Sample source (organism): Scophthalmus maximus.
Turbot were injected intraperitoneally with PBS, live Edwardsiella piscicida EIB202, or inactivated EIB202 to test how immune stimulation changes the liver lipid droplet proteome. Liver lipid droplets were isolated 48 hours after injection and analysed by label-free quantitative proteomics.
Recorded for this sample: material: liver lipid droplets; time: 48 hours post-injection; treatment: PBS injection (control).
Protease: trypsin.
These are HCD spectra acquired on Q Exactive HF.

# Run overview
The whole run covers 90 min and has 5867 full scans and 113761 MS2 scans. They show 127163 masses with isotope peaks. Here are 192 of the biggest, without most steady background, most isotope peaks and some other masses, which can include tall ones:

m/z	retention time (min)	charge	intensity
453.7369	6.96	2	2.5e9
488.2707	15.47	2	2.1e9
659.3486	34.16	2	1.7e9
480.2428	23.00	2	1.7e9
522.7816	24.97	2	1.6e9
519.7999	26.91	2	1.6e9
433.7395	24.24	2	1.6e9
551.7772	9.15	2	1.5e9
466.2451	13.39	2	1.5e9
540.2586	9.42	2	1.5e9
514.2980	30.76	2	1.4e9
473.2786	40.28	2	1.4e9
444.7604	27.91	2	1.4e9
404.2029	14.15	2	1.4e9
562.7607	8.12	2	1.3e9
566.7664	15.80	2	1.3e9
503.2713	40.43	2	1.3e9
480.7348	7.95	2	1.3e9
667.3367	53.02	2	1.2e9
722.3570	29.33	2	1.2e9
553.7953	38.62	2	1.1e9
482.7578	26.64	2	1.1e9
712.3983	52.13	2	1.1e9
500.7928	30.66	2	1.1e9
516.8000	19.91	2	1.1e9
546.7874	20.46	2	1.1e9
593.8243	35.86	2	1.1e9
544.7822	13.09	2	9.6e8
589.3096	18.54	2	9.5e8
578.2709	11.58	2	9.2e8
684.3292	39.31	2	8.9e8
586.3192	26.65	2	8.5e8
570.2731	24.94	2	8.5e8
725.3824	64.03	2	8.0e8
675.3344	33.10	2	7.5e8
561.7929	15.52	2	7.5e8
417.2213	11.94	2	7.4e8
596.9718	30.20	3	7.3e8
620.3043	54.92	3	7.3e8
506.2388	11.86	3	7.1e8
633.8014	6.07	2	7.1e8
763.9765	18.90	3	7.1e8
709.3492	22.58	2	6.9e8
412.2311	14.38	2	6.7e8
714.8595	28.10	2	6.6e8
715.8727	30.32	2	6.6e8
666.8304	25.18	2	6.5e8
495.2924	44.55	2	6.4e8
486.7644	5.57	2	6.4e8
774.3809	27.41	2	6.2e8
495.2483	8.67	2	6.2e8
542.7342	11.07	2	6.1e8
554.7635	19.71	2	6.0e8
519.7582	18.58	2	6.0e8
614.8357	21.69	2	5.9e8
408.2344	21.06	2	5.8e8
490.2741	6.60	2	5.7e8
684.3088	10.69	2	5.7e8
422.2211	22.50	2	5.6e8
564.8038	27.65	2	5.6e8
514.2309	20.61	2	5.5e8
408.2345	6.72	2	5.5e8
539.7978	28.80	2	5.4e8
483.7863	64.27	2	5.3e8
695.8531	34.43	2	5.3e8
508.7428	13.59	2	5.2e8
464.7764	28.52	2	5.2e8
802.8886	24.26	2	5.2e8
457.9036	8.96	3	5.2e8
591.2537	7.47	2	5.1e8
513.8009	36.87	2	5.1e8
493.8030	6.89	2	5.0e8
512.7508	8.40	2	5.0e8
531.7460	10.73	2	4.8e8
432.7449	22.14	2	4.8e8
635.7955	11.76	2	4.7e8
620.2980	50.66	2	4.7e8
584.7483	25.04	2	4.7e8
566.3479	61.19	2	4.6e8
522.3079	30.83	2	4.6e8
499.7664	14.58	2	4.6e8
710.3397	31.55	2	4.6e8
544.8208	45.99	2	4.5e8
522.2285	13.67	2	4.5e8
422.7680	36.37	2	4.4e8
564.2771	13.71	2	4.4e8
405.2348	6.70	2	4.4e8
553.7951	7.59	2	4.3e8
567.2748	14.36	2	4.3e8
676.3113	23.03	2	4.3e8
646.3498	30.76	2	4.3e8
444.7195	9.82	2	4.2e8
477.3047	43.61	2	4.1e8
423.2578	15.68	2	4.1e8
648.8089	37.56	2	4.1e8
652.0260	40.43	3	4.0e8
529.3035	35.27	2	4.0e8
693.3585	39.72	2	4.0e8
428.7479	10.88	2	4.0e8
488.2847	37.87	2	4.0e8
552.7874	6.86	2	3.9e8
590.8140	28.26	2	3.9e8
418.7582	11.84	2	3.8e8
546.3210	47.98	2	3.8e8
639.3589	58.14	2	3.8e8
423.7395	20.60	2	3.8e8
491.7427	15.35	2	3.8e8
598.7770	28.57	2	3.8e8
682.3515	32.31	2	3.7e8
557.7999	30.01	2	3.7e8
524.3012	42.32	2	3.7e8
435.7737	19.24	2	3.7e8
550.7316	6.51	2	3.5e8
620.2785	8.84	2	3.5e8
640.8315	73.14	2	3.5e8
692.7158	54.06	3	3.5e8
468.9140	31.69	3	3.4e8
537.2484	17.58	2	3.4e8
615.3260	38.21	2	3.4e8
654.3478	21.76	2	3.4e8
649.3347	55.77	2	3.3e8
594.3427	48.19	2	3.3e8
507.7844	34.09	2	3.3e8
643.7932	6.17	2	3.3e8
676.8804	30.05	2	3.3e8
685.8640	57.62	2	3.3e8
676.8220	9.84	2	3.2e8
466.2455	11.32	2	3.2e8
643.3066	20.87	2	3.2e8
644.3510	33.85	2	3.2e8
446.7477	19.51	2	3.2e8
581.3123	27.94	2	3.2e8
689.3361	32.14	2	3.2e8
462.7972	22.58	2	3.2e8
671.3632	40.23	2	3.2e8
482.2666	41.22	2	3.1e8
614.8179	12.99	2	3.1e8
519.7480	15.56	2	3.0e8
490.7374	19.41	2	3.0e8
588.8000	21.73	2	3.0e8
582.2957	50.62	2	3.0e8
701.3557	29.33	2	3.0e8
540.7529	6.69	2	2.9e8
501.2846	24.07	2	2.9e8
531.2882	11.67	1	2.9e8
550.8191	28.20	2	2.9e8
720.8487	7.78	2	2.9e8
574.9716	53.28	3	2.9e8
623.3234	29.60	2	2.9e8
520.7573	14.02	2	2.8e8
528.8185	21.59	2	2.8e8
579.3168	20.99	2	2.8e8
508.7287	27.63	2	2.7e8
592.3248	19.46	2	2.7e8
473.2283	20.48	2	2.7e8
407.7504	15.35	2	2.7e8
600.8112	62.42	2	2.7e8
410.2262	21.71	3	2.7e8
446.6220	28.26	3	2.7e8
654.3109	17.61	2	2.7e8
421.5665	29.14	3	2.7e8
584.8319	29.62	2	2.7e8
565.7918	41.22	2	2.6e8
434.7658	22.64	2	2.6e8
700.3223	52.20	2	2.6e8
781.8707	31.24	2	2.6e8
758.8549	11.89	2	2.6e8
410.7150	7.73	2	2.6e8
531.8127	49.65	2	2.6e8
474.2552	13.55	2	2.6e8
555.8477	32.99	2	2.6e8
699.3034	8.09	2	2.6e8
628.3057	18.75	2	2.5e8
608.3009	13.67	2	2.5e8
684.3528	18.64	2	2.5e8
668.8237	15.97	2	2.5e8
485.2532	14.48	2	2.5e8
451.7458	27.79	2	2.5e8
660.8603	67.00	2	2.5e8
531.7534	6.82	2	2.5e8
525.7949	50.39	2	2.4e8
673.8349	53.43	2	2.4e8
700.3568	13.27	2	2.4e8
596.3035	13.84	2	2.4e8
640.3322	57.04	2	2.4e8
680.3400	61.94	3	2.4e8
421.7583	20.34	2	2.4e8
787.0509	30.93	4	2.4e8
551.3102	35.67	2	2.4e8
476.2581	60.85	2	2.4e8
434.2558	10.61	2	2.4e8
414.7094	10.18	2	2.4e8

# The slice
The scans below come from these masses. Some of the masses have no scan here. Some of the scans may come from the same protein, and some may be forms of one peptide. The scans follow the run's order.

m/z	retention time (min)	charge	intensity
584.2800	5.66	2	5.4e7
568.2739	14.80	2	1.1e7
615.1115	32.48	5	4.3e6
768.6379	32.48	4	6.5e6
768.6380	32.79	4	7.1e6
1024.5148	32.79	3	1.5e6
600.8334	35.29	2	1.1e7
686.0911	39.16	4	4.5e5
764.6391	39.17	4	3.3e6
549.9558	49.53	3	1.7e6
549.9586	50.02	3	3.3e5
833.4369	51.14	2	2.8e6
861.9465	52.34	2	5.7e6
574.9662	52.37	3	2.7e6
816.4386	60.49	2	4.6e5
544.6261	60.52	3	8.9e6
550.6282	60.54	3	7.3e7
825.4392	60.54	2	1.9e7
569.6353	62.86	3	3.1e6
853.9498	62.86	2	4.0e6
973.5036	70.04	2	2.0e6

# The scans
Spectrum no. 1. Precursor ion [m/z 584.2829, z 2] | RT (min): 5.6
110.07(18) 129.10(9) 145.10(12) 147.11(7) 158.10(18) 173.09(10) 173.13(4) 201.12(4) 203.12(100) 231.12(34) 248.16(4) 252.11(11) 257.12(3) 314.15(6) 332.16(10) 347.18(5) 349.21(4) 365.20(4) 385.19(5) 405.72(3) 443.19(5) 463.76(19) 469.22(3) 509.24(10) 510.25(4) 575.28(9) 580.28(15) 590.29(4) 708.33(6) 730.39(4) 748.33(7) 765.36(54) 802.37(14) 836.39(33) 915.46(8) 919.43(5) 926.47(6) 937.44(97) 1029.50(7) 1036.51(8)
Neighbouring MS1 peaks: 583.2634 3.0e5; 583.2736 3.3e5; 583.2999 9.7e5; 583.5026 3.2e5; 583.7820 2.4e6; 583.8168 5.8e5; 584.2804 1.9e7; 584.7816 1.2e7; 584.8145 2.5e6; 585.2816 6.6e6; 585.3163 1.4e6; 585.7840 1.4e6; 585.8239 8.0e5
Likeliest peptide: MVTAGQAC[+57.0215]TTK, probability 0.90
Protein: Fructose-bisphosphate aldolase (F2P81_007623, A0A6A4T4X9)
Fragment ions:
129.10,y1-H2O+
145.10,int(TA-CO)
147.11,y1+
173.09,int(TA)
173.13,int(VT-CO)
201.12,int(VT)
203.12,a2+
231.12,b2+
248.16,y2+
257.12,int(AGQ)
314.15,b3-H2O+
332.16,b3+
349.21,y3+
385.19,b4-H2O+
469.22,y9++
509.24,y4+
510.25,y10-NH3++
575.28,precursor-H2O++
580.28,y5+
708.33,y6+
748.33,y7-NH3+
765.36,y7+
836.39,y8+
919.43,y9-H2O+
937.44,y9+
1036.51,y10+

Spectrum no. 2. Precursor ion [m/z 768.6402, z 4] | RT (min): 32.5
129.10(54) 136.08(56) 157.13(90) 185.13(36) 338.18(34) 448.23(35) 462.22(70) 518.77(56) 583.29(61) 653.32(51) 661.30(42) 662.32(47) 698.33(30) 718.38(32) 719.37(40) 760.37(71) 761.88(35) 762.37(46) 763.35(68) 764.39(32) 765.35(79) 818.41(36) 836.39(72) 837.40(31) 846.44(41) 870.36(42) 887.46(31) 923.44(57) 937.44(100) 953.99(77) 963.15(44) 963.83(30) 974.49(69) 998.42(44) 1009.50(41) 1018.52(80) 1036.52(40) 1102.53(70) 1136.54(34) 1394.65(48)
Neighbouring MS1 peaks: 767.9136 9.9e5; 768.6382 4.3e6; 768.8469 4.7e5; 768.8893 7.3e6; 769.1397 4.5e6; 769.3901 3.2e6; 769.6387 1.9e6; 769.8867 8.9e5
Relative to scan 1, the neutral mass is about 1903.98 Da heavier. The peaks in common include scan 1's y7+, y8+ and y9+.
Likeliest peptide: ALSDHHVYLEGTLLKPNM[+15.9949]VTAGQAC[+57.0215]TTK, probability 0.99
Protein: Fructose-bisphosphate aldolase (F2P81_007623, A0A6A4T4X9)
Fragment ions:
129.10,y1-H2O+
136.08,immonium Y
157.13,a2+
185.13,b2+
462.22,b8++
518.77,b9++
583.29,b10++
653.32,b12-H2O++
661.30,b6+
662.32,b12++
760.37,b7+
761.88,y14++
764.39,precursor-NH3++++
765.35,y7+
818.41,y15++
836.39,y8+
923.44,b8+
937.44,y9+
953.99,y18++
963.15,y26+++
1009.50,b18-H2O++
1018.52,b18++
1036.52,b9+
1394.65,y13+

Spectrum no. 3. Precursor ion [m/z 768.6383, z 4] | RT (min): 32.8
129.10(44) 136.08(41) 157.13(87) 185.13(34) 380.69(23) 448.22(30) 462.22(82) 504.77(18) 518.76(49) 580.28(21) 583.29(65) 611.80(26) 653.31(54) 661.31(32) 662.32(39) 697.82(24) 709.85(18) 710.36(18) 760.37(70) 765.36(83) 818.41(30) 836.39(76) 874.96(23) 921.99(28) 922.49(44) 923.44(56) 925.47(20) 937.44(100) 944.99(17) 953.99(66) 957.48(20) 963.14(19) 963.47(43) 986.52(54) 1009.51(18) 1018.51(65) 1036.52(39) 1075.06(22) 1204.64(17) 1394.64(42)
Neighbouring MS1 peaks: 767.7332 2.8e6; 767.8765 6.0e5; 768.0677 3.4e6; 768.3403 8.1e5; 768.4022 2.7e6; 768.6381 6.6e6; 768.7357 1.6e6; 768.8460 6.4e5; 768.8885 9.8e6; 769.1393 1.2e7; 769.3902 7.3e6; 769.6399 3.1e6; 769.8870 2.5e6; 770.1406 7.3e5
Same precursor as scan 2 and at about the same time. Shared peaks include scan 2's b18++, y7+, y8+, y9+, y13+, y15++, y18++ and y26+++.
Likeliest peptide: ALSDHHVYLEGTLLKPNM[+15.9949]VTAGQAC[+57.0215]TTK, probability 0.99
Protein: Fructose-bisphosphate aldolase (F2P81_007623, A0A6A4T4X9)
Fragment ions:
129.10,y1-H2O+
136.08,immonium Y
157.13,a2+
185.13,b2+
380.69,b7++
462.22,b8++
518.76,b9++
580.28,y5+
583.29,b10++
611.80,b11++
653.31,b12-H2O++
661.31,b6+
662.32,b12++
697.82,y13++
709.85,b13-H2O++
710.36,b13-H2O++ iso1
760.37,b7+
765.36,y7+
818.41,y15++
836.39,y8+
874.96,y16++
921.99,y18-CH4SO++
922.49,y18-CH4SO++ iso1
923.44,b8+
925.47,y17++
937.44,y9+
944.99,b17++
953.99,y18++
963.14,y26+++
963.47,y26+++ iso1
1009.51,b18-H2O++
1018.51,b18++
1036.52,b9+
1075.06,y20++
1394.64,y13+

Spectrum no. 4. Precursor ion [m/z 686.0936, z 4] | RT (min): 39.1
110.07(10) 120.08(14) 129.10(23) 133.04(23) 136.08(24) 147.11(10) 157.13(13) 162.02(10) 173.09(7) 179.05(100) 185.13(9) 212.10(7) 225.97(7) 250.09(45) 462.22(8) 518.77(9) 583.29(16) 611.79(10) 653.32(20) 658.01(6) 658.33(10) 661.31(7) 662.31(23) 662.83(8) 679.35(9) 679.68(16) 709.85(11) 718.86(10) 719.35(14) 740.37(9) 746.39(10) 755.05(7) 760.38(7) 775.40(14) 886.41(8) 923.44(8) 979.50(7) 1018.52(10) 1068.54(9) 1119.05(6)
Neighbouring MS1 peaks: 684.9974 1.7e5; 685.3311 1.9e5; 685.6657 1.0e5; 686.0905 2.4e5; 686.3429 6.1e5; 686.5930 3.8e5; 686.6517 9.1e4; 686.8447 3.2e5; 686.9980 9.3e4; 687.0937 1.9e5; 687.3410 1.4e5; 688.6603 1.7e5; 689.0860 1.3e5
Against scan 3, this peptide measures about 330.18 Da lighter. Shared peaks include that scan's b7+, b8+, b8++, b9++, b10++, b11++, b12++ and b18++. Moved by the same mass, divided by the ion's charge: scan 3's y15++ to 653.32 (y12++ here).
Likeliest peptide: ALSDHHVYLEGTLLKPNM[+15.9949]VTAGQAC[+57.0215], probability 0.95 or ALSDHHVYLEGTLLKP[+15.9949]NMVTAGQAC[+57.0215], probability 0.05
Protein: Fructose-bisphosphate aldolase (F2P81_007623, A0A6A4T4X9)
Fragment ions (top candidate):
110.07,immonium H
133.04,immonium C(cam)
136.08,immonium Y
157.13,a2+
173.09,int(TA)
179.05,y1+
185.13,b2+
212.10,int(PN)
250.09,y2+
462.22,b8++
518.77,b9++
583.29,b10++
611.79,b11++
653.32,y12++
661.31,b6+
662.31,b12++
679.35,b18+++
679.68,b18+++ iso1
709.85,y13++
718.86,b13++
719.35,b13++ iso1
760.38,b7+
775.40,b14++
923.44,b8+
1018.52,b18++

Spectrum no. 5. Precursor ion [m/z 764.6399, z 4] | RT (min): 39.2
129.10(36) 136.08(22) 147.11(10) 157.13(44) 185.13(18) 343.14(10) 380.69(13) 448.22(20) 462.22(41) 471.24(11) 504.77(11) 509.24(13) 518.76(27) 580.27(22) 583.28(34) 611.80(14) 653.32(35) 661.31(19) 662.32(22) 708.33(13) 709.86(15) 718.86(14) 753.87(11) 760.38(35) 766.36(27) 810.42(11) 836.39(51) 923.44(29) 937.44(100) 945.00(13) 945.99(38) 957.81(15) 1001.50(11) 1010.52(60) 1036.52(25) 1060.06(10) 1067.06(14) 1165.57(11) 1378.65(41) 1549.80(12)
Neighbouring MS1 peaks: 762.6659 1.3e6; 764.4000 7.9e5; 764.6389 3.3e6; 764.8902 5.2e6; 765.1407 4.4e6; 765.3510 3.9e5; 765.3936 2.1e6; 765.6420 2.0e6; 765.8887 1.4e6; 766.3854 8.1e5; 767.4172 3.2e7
Relative to scan 3, the neutral mass is about 15.99 Da lighter. Recurring here: scan 3's b9++, b10++, b11++, b12++, b17++, y5+, y8+ and y9+. Shifted by that mass, divided by the ion's charge: scan 3's b18++ to 1010.52, y13+ to 1378.65, y15++ to 810.42, y18++ to 945.99, y20++ to 1067.06.
Likeliest peptide: ALSDHHVYLEGTLLKPNMVTAGQAC[+57.0215]TTK, probability 0.99
Protein: Fructose-bisphosphate aldolase (F2P81_007623, A0A6A4T4X9)
Fragment ions:
129.10,y1-H2O+
136.08,immonium Y
147.11,y1+
157.13,a2+
185.13,b2+
343.14,int(PNM)
380.69,b7++
462.22,b8++
471.24,int(KPNM)
509.24,y4+
518.76,b9++
580.27,y5+
583.28,b10++
611.80,b11++
653.32,b12-H2O++
661.31,b6+
662.32,b12++
708.33,y6+
709.86,b13-H2O++
718.86,b13++
753.87,y14++
760.38,b7+
810.42,y15++
836.39,y8+
923.44,b8+
937.44,y9+
945.00,b17++
945.99,y18++
957.81,y26+++
1010.52,b18++
1036.52,b9+
1060.06,b19++
1067.06,y20++
1165.57,b10+
1378.65,y13+
1549.80,b14+

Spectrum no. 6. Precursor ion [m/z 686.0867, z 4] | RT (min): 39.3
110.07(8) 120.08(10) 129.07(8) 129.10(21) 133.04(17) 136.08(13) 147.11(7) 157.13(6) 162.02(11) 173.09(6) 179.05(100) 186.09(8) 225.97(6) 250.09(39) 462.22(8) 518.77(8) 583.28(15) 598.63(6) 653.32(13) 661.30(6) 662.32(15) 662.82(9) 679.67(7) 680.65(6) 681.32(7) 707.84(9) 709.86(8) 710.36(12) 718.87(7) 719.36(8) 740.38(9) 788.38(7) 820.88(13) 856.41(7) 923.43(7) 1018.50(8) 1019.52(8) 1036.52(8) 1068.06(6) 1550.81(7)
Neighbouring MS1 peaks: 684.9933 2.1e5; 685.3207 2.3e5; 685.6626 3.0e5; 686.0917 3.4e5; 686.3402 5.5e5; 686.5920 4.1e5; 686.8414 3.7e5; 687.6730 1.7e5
Same precursor as scan 4 and at about the same time. Recurring here: that scan's b10++, b12++, b13++, b18++, y1+, y2+, y12++ and y13++.
Likeliest peptide: ALSDHHVYLEGTLLKPNM[+15.9949]VTAGQAC[+57.0215], probability 0.85
Protein: Fructose-bisphosphate aldolase (F2P81_007623, A0A6A4T4X9)
Fragment ions:
110.07,immonium H
129.07,int(AG)
133.04,immonium C(cam)
136.08,immonium Y
157.13,a2+
173.09,int(TA)
179.05,y1+
186.09,int(GQ)
250.09,y2+
462.22,b8++
518.77,b9++
583.28,b10++
653.32,y12++
661.30,b6+
662.32,b12++
709.86,y13++
718.87,b13++
923.43,b8+
1018.50,b18++
1036.52,b9+
1068.06,b19++

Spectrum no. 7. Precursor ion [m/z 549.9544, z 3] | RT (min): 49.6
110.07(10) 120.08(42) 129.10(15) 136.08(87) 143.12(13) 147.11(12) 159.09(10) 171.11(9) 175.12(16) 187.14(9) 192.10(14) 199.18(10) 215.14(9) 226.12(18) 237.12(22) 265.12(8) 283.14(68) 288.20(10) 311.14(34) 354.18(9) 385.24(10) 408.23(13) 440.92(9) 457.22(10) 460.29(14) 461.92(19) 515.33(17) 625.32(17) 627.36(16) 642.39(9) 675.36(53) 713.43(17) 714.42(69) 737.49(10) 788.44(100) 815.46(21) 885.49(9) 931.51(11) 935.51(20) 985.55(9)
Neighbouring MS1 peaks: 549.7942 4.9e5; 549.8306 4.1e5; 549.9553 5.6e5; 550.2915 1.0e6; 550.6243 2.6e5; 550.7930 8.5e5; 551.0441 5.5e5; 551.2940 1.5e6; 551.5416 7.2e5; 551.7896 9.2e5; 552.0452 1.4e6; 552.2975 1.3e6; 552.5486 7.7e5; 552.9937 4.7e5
Likeliest peptide: YTPQQVAM[+15.9949]AT[-18.0106]VTALR, probability 0.70
Protein: Fructose-bisphosphate aldolase (F2P81_007623, A0A6A4T4X9), if the peptide is right
Fragment ions:
136.08,immonium Y
175.12,y1+
237.12,a2+
265.12,b2+
288.20,y2+
354.18,int(PQQ)
385.24,int(VTAL)
460.29,y4+
461.92,y13+++
642.39,y6+
713.43,y7+
931.51,y9+

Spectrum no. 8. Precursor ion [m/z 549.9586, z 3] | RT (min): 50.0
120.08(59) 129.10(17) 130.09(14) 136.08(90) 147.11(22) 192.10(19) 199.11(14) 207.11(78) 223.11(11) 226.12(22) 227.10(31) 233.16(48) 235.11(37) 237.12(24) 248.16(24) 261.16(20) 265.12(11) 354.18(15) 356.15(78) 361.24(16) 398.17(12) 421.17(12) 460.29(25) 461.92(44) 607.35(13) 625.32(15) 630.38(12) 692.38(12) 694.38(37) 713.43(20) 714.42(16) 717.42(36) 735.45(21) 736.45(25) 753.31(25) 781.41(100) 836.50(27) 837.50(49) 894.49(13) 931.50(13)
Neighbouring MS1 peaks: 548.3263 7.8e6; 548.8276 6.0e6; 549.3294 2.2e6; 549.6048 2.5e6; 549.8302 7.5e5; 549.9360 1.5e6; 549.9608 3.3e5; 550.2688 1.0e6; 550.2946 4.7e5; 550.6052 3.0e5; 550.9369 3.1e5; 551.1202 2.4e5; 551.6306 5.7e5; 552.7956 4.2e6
Likeliest peptide: YTPQQVAM[+15.9949]AT[-18.0106]VTALR, probability 0.30
Protein: Fructose-bisphosphate aldolase (F2P81_007623, A0A6A4T4X9), if the peptide is right
Fragment ions:
136.08,immonium Y
237.12,a2+
265.12,b2+
460.29,y4+
461.92,y13+++
692.38,y13++
713.43,y7+
931.50,y9+

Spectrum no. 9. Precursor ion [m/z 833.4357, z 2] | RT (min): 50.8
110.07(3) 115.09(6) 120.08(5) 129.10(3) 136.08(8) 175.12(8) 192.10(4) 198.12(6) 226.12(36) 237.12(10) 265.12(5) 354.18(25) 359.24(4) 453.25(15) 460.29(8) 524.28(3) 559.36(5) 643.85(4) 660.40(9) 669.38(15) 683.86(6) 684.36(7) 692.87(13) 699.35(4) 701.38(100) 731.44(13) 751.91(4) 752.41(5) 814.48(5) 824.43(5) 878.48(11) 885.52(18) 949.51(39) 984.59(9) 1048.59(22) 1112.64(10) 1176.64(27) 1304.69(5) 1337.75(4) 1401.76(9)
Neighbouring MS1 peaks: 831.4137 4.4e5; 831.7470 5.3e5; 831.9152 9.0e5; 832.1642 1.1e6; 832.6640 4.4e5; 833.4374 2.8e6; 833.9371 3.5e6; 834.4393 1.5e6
Likeliest peptide: YTPQQVAM[+15.9949]ATVTALR, probability 0.99
Protein: Fructose-bisphosphate aldolase (F2P81_007623, A0A6A4T4X9)
Fragment ions:
136.08,immonium Y
175.12,y1+
198.12,int(PQ-CO)
226.12,int(PQ)
237.12,a2+
265.12,b2+
354.18,int(PQQ)
359.24,y3+
453.25,int(PQQV)
460.29,y4+
524.28,int(PQQVA)
559.36,y5+
643.85,y12-H2O++
660.40,y6+
669.38,y13-CH4SO++
692.87,y13-NH3++
699.35,b6-H2O+
701.38,y13++
731.44,y7+
751.91,y14++
752.41,y14++ iso1
814.48,y8-CH4SO+
824.43,precursor-H2O++
878.48,y8+
885.52,y9-CH4SO+
949.51,y9+
984.59,y10-CH4SO+
1048.59,y10+
1112.64,y11-CH4SO+
1176.64,y11+
1304.69,y12+
1337.75,y13-CH4SO+
1401.76,y13+

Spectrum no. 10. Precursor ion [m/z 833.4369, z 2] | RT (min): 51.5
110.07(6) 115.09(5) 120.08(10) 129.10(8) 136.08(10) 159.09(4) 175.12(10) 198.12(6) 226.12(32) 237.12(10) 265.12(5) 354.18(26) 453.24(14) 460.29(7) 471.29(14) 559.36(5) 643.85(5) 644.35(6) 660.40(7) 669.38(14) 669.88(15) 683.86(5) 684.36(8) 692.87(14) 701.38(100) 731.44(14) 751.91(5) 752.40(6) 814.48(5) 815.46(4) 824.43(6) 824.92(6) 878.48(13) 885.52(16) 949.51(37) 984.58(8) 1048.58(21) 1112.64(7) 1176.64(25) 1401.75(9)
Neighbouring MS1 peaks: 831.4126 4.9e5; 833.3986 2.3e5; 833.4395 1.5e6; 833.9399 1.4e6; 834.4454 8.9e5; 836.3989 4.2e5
The same precursor as scan 9. Shared peaks include that scan's y7+, y8+, y9+, y10+, y11+, y13+, y13++ and y14++.
Likeliest peptide: YTPQQVAM[+15.9949]ATVTALR, probability 0.99
Protein: Fructose-bisphosphate aldolase (F2P81_007623, A0A6A4T4X9)
Fragment ions:
136.08,immonium Y
175.12,y1+
198.12,int(PQ-CO)
226.12,int(PQ)
237.12,a2+
265.12,b2+
354.18,int(PQQ)
453.24,int(PQQV)
460.29,y4+
559.36,y5+
643.85,y12-H2O++
644.35,y12-H2O++ iso1
660.40,y6+
669.38,y13-CH4SO++
669.88,y13-CH4SO++ iso1
692.87,y13-NH3++
701.38,y13++
731.44,y7+
751.91,y14++
752.40,y14++ iso1
814.48,y8-CH4SO+
824.43,precursor-H2O++
824.92,precursor-NH3++
878.48,y8+
885.52,y9-CH4SO+
949.51,y9+
984.58,y10-CH4SO+
1048.58,y10+
1112.64,y11-CH4SO+
1176.64,y11+
1401.75,y13+

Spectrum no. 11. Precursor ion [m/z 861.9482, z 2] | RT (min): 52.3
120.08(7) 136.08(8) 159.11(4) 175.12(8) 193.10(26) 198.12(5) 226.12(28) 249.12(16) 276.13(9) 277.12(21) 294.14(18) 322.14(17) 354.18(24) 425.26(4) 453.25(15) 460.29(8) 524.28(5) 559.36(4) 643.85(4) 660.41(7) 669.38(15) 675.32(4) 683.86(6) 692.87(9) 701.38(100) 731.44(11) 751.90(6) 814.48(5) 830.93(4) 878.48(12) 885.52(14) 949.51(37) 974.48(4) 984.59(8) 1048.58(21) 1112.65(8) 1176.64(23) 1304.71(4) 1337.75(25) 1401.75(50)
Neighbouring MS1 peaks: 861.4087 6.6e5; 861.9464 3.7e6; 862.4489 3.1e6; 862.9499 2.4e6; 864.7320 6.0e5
Against scan 10, the neutral mass is about 57.02 Da heavier. Shared peaks include that scan's y7+, y8+, y9+, y10+, y11+, y13+, y13++ and y14++. Shifted by that mass: that scan's b2+ to 322.14.
Likeliest peptide: [+57.0215]-YTPQQVAM[+15.9949]ATVTALR, probability 0.85
Protein: Fructose-bisphosphate aldolase (F2P81_007623, A0A6A4T4X9)
Fragment ions:
136.08,immonium Y
175.12,y1+
193.10,a1+
198.12,int(PQ-CO)
226.12,int(PQ)
294.14,a2+
322.14,b2+
354.18,int(PQQ)
453.25,int(PQQV)
460.29,y4+
524.28,int(PQQVA)
559.36,y5+
643.85,y12-H2O++
660.41,y6+
669.38,y13-CH4SO++
675.32,b5+
692.87,y13-NH3++
701.38,y13++
731.44,y7+
751.90,y14++
878.48,y8+
885.52,y9-CH4SO+
949.51,y9+
984.59,y10-CH4SO+
1048.58,y10+
1112.65,y11-CH4SO+
1176.64,y11+
1337.75,y13-CH4SO+
1401.75,y13+

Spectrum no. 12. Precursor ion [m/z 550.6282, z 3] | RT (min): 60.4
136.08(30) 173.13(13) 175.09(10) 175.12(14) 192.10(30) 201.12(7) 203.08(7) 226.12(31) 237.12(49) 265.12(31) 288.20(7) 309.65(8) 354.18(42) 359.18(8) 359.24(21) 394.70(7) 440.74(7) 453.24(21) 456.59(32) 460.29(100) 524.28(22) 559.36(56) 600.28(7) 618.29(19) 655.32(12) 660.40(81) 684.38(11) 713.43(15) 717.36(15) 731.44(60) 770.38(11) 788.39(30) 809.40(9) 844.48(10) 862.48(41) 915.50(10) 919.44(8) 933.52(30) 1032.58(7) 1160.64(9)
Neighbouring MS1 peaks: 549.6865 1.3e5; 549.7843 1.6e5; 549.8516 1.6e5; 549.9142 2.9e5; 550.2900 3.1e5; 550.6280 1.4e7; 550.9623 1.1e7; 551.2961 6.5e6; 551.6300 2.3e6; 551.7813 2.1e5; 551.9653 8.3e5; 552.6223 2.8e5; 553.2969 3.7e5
Against scan 9, the neutral mass is about 15.99 Da lighter. The peaks in common include that scan's b2+, y1+, y3+, y4+, y5+, y6+ and y7+. Moved by the same mass: scan 9's y8+ to 862.48, y9+ to 933.52, y10+ to 1032.58, y11+ to 1160.64.
Likeliest peptide: YTPQQVAMATVTALR, probability 0.99
Protein: Fructose-bisphosphate aldolase (F2P81_007623, A0A6A4T4X9)
Fragment ions:
136.08,immonium Y
173.13,int(TV-CO)
175.09,int(AM-CO)
175.12,y1+
201.12,int(TV)
203.08,int(AM)
226.12,int(PQ)
237.12,a2+
265.12,b2+
288.20,y2+
354.18,int(PQQ)
359.24,y3+
453.24,int(PQQV)
460.29,y4+
524.28,int(PQQVA)
559.36,y5+
600.28,b5-H2O+
618.29,b5+
660.40,y6+
684.38,y13-H2O++
713.43,y7-H2O+
717.36,b6+
731.44,y7+
770.38,b7-H2O+
788.39,b7+
844.48,y8-H2O+
862.48,y8+
919.44,b8+
933.52,y9+
1032.58,y10+
1160.64,y11+

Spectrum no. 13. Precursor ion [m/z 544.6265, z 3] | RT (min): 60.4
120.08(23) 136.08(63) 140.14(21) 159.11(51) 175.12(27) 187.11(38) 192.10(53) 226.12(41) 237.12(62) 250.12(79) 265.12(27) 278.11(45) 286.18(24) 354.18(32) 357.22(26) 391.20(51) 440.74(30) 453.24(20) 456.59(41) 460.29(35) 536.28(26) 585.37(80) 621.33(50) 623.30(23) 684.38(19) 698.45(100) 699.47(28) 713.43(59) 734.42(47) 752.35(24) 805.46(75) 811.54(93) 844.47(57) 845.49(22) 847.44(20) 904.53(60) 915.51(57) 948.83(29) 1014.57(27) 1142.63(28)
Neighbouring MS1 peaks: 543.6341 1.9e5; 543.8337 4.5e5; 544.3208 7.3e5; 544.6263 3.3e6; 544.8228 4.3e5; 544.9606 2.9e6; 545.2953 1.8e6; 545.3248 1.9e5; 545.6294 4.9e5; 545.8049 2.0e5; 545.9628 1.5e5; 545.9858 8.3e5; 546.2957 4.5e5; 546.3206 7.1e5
Relative to scan 12, the neutral mass is about 18.01 Da lighter. Shared peaks include scan 12's b2+, y1+ and y4+. Shifted by that mass: scan 12's y7+ to 713.43, y8+ to 844.47, y9+ to 915.51, y10+ to 1014.57, y11+ to 1142.63.
Likeliest peptide: YTPQQVAMAT[-18.0106]VTALR, probability 0.85
Protein: Fructose-bisphosphate aldolase (F2P81_007623, A0A6A4T4X9)
Fragment ions:
136.08,immonium Y
175.12,y1+
237.12,a2+
265.12,b2+
286.18,int(TAL)
354.18,int(PQQ)
357.22,y7++
453.24,int(PQQV)
456.59,y13+++
460.29,y4+
684.38,y13++
713.43,y7+
844.47,y8+
915.51,y9+
1014.57,y10+
1142.63,y11+

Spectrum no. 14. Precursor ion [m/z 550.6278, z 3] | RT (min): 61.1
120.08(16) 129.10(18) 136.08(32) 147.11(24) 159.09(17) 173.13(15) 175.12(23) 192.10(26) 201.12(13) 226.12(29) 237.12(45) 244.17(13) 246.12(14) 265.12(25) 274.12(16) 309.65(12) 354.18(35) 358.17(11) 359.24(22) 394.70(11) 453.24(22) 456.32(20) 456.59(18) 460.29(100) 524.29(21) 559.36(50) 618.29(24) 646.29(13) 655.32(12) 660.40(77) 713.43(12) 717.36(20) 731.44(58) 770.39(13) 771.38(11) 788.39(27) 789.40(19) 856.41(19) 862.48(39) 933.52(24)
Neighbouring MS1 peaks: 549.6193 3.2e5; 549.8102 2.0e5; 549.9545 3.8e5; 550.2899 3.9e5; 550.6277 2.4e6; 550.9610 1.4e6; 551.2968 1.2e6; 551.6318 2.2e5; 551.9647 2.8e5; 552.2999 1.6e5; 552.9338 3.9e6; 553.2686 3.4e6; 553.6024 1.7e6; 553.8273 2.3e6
The same precursor as scan 12. The peaks in common include scan 12's y1+, y3+, y4+, y5+, y6+, y7+, y8+ and y9+.
Likeliest peptide: YTPQQVAMATVTALR, probability 0.99
Protein: Fructose-bisphosphate aldolase (F2P81_007623, A0A6A4T4X9)
Fragment ions:
136.08,immonium Y
173.13,int(TV-CO)
175.12,y1+
201.12,int(TV)
226.12,int(PQ)
237.12,a2+
265.12,b2+
274.12,int(AMA)
354.18,int(PQQ)
359.24,y3+
453.24,int(PQQV)
460.29,y4+
524.29,int(PQQVA)
559.36,y5+
618.29,b5+
655.32,int(PQQVAM)
660.40,y6+
713.43,y7-H2O+
717.36,b6+
731.44,y7+
770.39,b7-H2O+
788.39,b7+
862.48,y8+
933.52,y9+

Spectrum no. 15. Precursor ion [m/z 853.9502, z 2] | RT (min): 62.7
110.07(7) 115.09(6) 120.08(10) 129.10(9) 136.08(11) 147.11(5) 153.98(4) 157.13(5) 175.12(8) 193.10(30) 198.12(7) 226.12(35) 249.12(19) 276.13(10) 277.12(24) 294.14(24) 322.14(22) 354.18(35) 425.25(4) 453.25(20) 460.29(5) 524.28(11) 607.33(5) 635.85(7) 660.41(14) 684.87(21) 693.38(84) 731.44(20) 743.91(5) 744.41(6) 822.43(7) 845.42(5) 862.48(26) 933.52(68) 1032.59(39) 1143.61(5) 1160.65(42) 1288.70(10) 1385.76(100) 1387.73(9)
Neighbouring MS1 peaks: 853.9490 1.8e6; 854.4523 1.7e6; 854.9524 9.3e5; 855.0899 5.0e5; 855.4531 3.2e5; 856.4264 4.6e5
Compared with scan 12, this peptide measures about 57.02 Da heavier. Shared peaks include that scan's y1+, y4+, y6+, y7+, y8+, y9+, y10+ and y11+. Moved by the same mass: scan 12's b2+ to 322.14, b7+ to 845.42.
Likeliest peptide: [+57.0215]-YTPQQVAMATVTALR, probability 0.85
Protein: Fructose-bisphosphate aldolase (F2P81_007623, A0A6A4T4X9)
Fragment ions:
136.08,immonium Y
175.12,y1+
193.10,a1+
198.12,int(PQ-CO)
226.12,int(PQ)
294.14,a2+
322.14,b2+
354.18,int(PQQ)
453.25,int(PQQV)
460.29,y4+
524.28,int(PQQVA)
635.85,y12-H2O++
660.41,y6+
684.87,y13-NH3++
693.38,y13++
731.44,y7+
743.91,y14++
744.41,y14++ iso1
845.42,b7+
862.48,y8+
933.52,y9+
1032.59,y10+
1143.61,y11-NH3+
1160.65,y11+
1288.70,y12+
1385.76,y13+

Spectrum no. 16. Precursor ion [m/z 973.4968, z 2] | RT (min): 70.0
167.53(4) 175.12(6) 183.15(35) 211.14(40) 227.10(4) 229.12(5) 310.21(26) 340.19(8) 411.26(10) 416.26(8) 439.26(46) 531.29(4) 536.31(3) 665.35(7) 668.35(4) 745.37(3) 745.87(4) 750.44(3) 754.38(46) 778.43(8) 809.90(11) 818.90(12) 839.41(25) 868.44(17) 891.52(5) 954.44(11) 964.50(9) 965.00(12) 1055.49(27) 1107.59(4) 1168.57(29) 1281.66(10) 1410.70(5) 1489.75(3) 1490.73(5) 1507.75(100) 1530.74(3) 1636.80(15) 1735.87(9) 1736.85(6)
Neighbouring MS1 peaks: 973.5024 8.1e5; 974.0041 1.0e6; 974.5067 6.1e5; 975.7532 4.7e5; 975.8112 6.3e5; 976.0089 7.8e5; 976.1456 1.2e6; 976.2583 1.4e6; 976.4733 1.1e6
Likeliest peptide: PIVEPEILTDGNHDLQR, probability 0.90
Protein: Fructose-bisphosphate aldolase (F2P81_007623, A0A6A4T4X9)
Fragment ions:
175.12,y1+
183.15,a2+
211.14,b2+
227.10,int(EP)
229.12,int(VE)
310.21,b3+
340.19,int(PEI)
411.26,a4+
416.26,y3+
439.26,b4+
531.29,y4+
536.31,b5+
665.35,b6+
668.35,y5+
745.37,y13-H2O++
745.87,y13-NH3++
750.44,a7+
754.38,y13++
778.43,b7+
809.90,y14-H2O++
818.90,y14++
839.41,y7+
868.44,y15++
891.52,b8+
954.44,y8+
964.50,precursor-H2O++
965.00,precursor-NH3++
1055.49,y9+
1107.59,b10+
1168.57,y10+
1281.66,y11+
1410.70,y12+
1489.75,y13-H2O+
1490.73,y13-NH3+
1507.75,y13+
1530.74,b14+
1636.80,y14+
1735.87,y15+

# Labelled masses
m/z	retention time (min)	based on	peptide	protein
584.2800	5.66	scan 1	MVTAGQAC[+57.0215]TTK	Fructose-bisphosphate aldolase (A0A6A4T4X9)
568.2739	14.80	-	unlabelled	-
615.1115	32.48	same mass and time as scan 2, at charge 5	ALSDHHVYLEGTLLKPNM[+15.9949]VTAGQAC[+57.0215]TTK	Fructose-bisphosphate aldolase (A0A6A4T4X9)
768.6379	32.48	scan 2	ALSDHHVYLEGTLLKPNM[+15.9949]VTAGQAC[+57.0215]TTK	Fructose-bisphosphate aldolase (A0A6A4T4X9)
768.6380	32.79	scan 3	ALSDHHVYLEGTLLKPNM[+15.9949]VTAGQAC[+57.0215]TTK	Fructose-bisphosphate aldolase (A0A6A4T4X9)
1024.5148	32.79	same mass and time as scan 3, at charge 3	ALSDHHVYLEGTLLKPNM[+15.9949]VTAGQAC[+57.0215]TTK	Fructose-bisphosphate aldolase (A0A6A4T4X9)
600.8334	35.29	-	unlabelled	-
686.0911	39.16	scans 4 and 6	ALSDHHVYLEGTLLKPNM[+15.9949]VTAGQAC[+57.0215] (site uncertain)	Fructose-bisphosphate aldolase (A0A6A4T4X9)
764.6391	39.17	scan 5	ALSDHHVYLEGTLLKPNMVTAGQAC[+57.0215]TTK	Fructose-bisphosphate aldolase (A0A6A4T4X9)
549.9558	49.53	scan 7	YTPQQVAM[+15.9949]AT[-18.0106]VTALR (uncertain)	Fructose-bisphosphate aldolase (A0A6A4T4X9), if the peptide is right
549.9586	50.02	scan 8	YTPQQVAM[+15.9949]AT[-18.0106]VTALR (only a guess)	Fructose-bisphosphate aldolase (A0A6A4T4X9), if the peptide is right
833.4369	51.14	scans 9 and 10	YTPQQVAM[+15.9949]ATVTALR	Fructose-bisphosphate aldolase (A0A6A4T4X9)
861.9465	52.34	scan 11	[+57.0215]-YTPQQVAM[+15.9949]ATVTALR	Fructose-bisphosphate aldolase (A0A6A4T4X9)
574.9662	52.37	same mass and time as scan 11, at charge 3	[+57.0215]-YTPQQVAM[+15.9949]ATVTALR	Fructose-bisphosphate aldolase (A0A6A4T4X9)
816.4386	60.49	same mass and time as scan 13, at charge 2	YTPQQVAMAT[-18.0106]VTALR	Fructose-bisphosphate aldolase (A0A6A4T4X9)
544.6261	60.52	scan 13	YTPQQVAMAT[-18.0106]VTALR	Fructose-bisphosphate aldolase (A0A6A4T4X9)
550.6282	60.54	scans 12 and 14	YTPQQVAMATVTALR	Fructose-bisphosphate aldolase (A0A6A4T4X9)
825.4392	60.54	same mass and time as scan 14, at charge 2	YTPQQVAMATVTALR	Fructose-bisphosphate aldolase (A0A6A4T4X9)
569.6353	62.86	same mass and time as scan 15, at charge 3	[+57.0215]-YTPQQVAMATVTALR	Fructose-bisphosphate aldolase (A0A6A4T4X9)
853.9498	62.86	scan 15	[+57.0215]-YTPQQVAMATVTALR	Fructose-bisphosphate aldolase (A0A6A4T4X9)
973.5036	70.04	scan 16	PIVEPEILTDGNHDLQR	Fructose-bisphosphate aldolase (A0A6A4T4X9)

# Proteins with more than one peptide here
- Scans 1, 2, 3, 4, 5, 6, 9, 10, 11, 12, 13, 14, 15 and 16: 5 peptides of Fructose-bisphosphate aldolase (F2P81_007623, A0A6A4T4X9). These scans cover residues 209-225 and 240-282 of its 388 residues. Scans 7 and 8 may belong here too.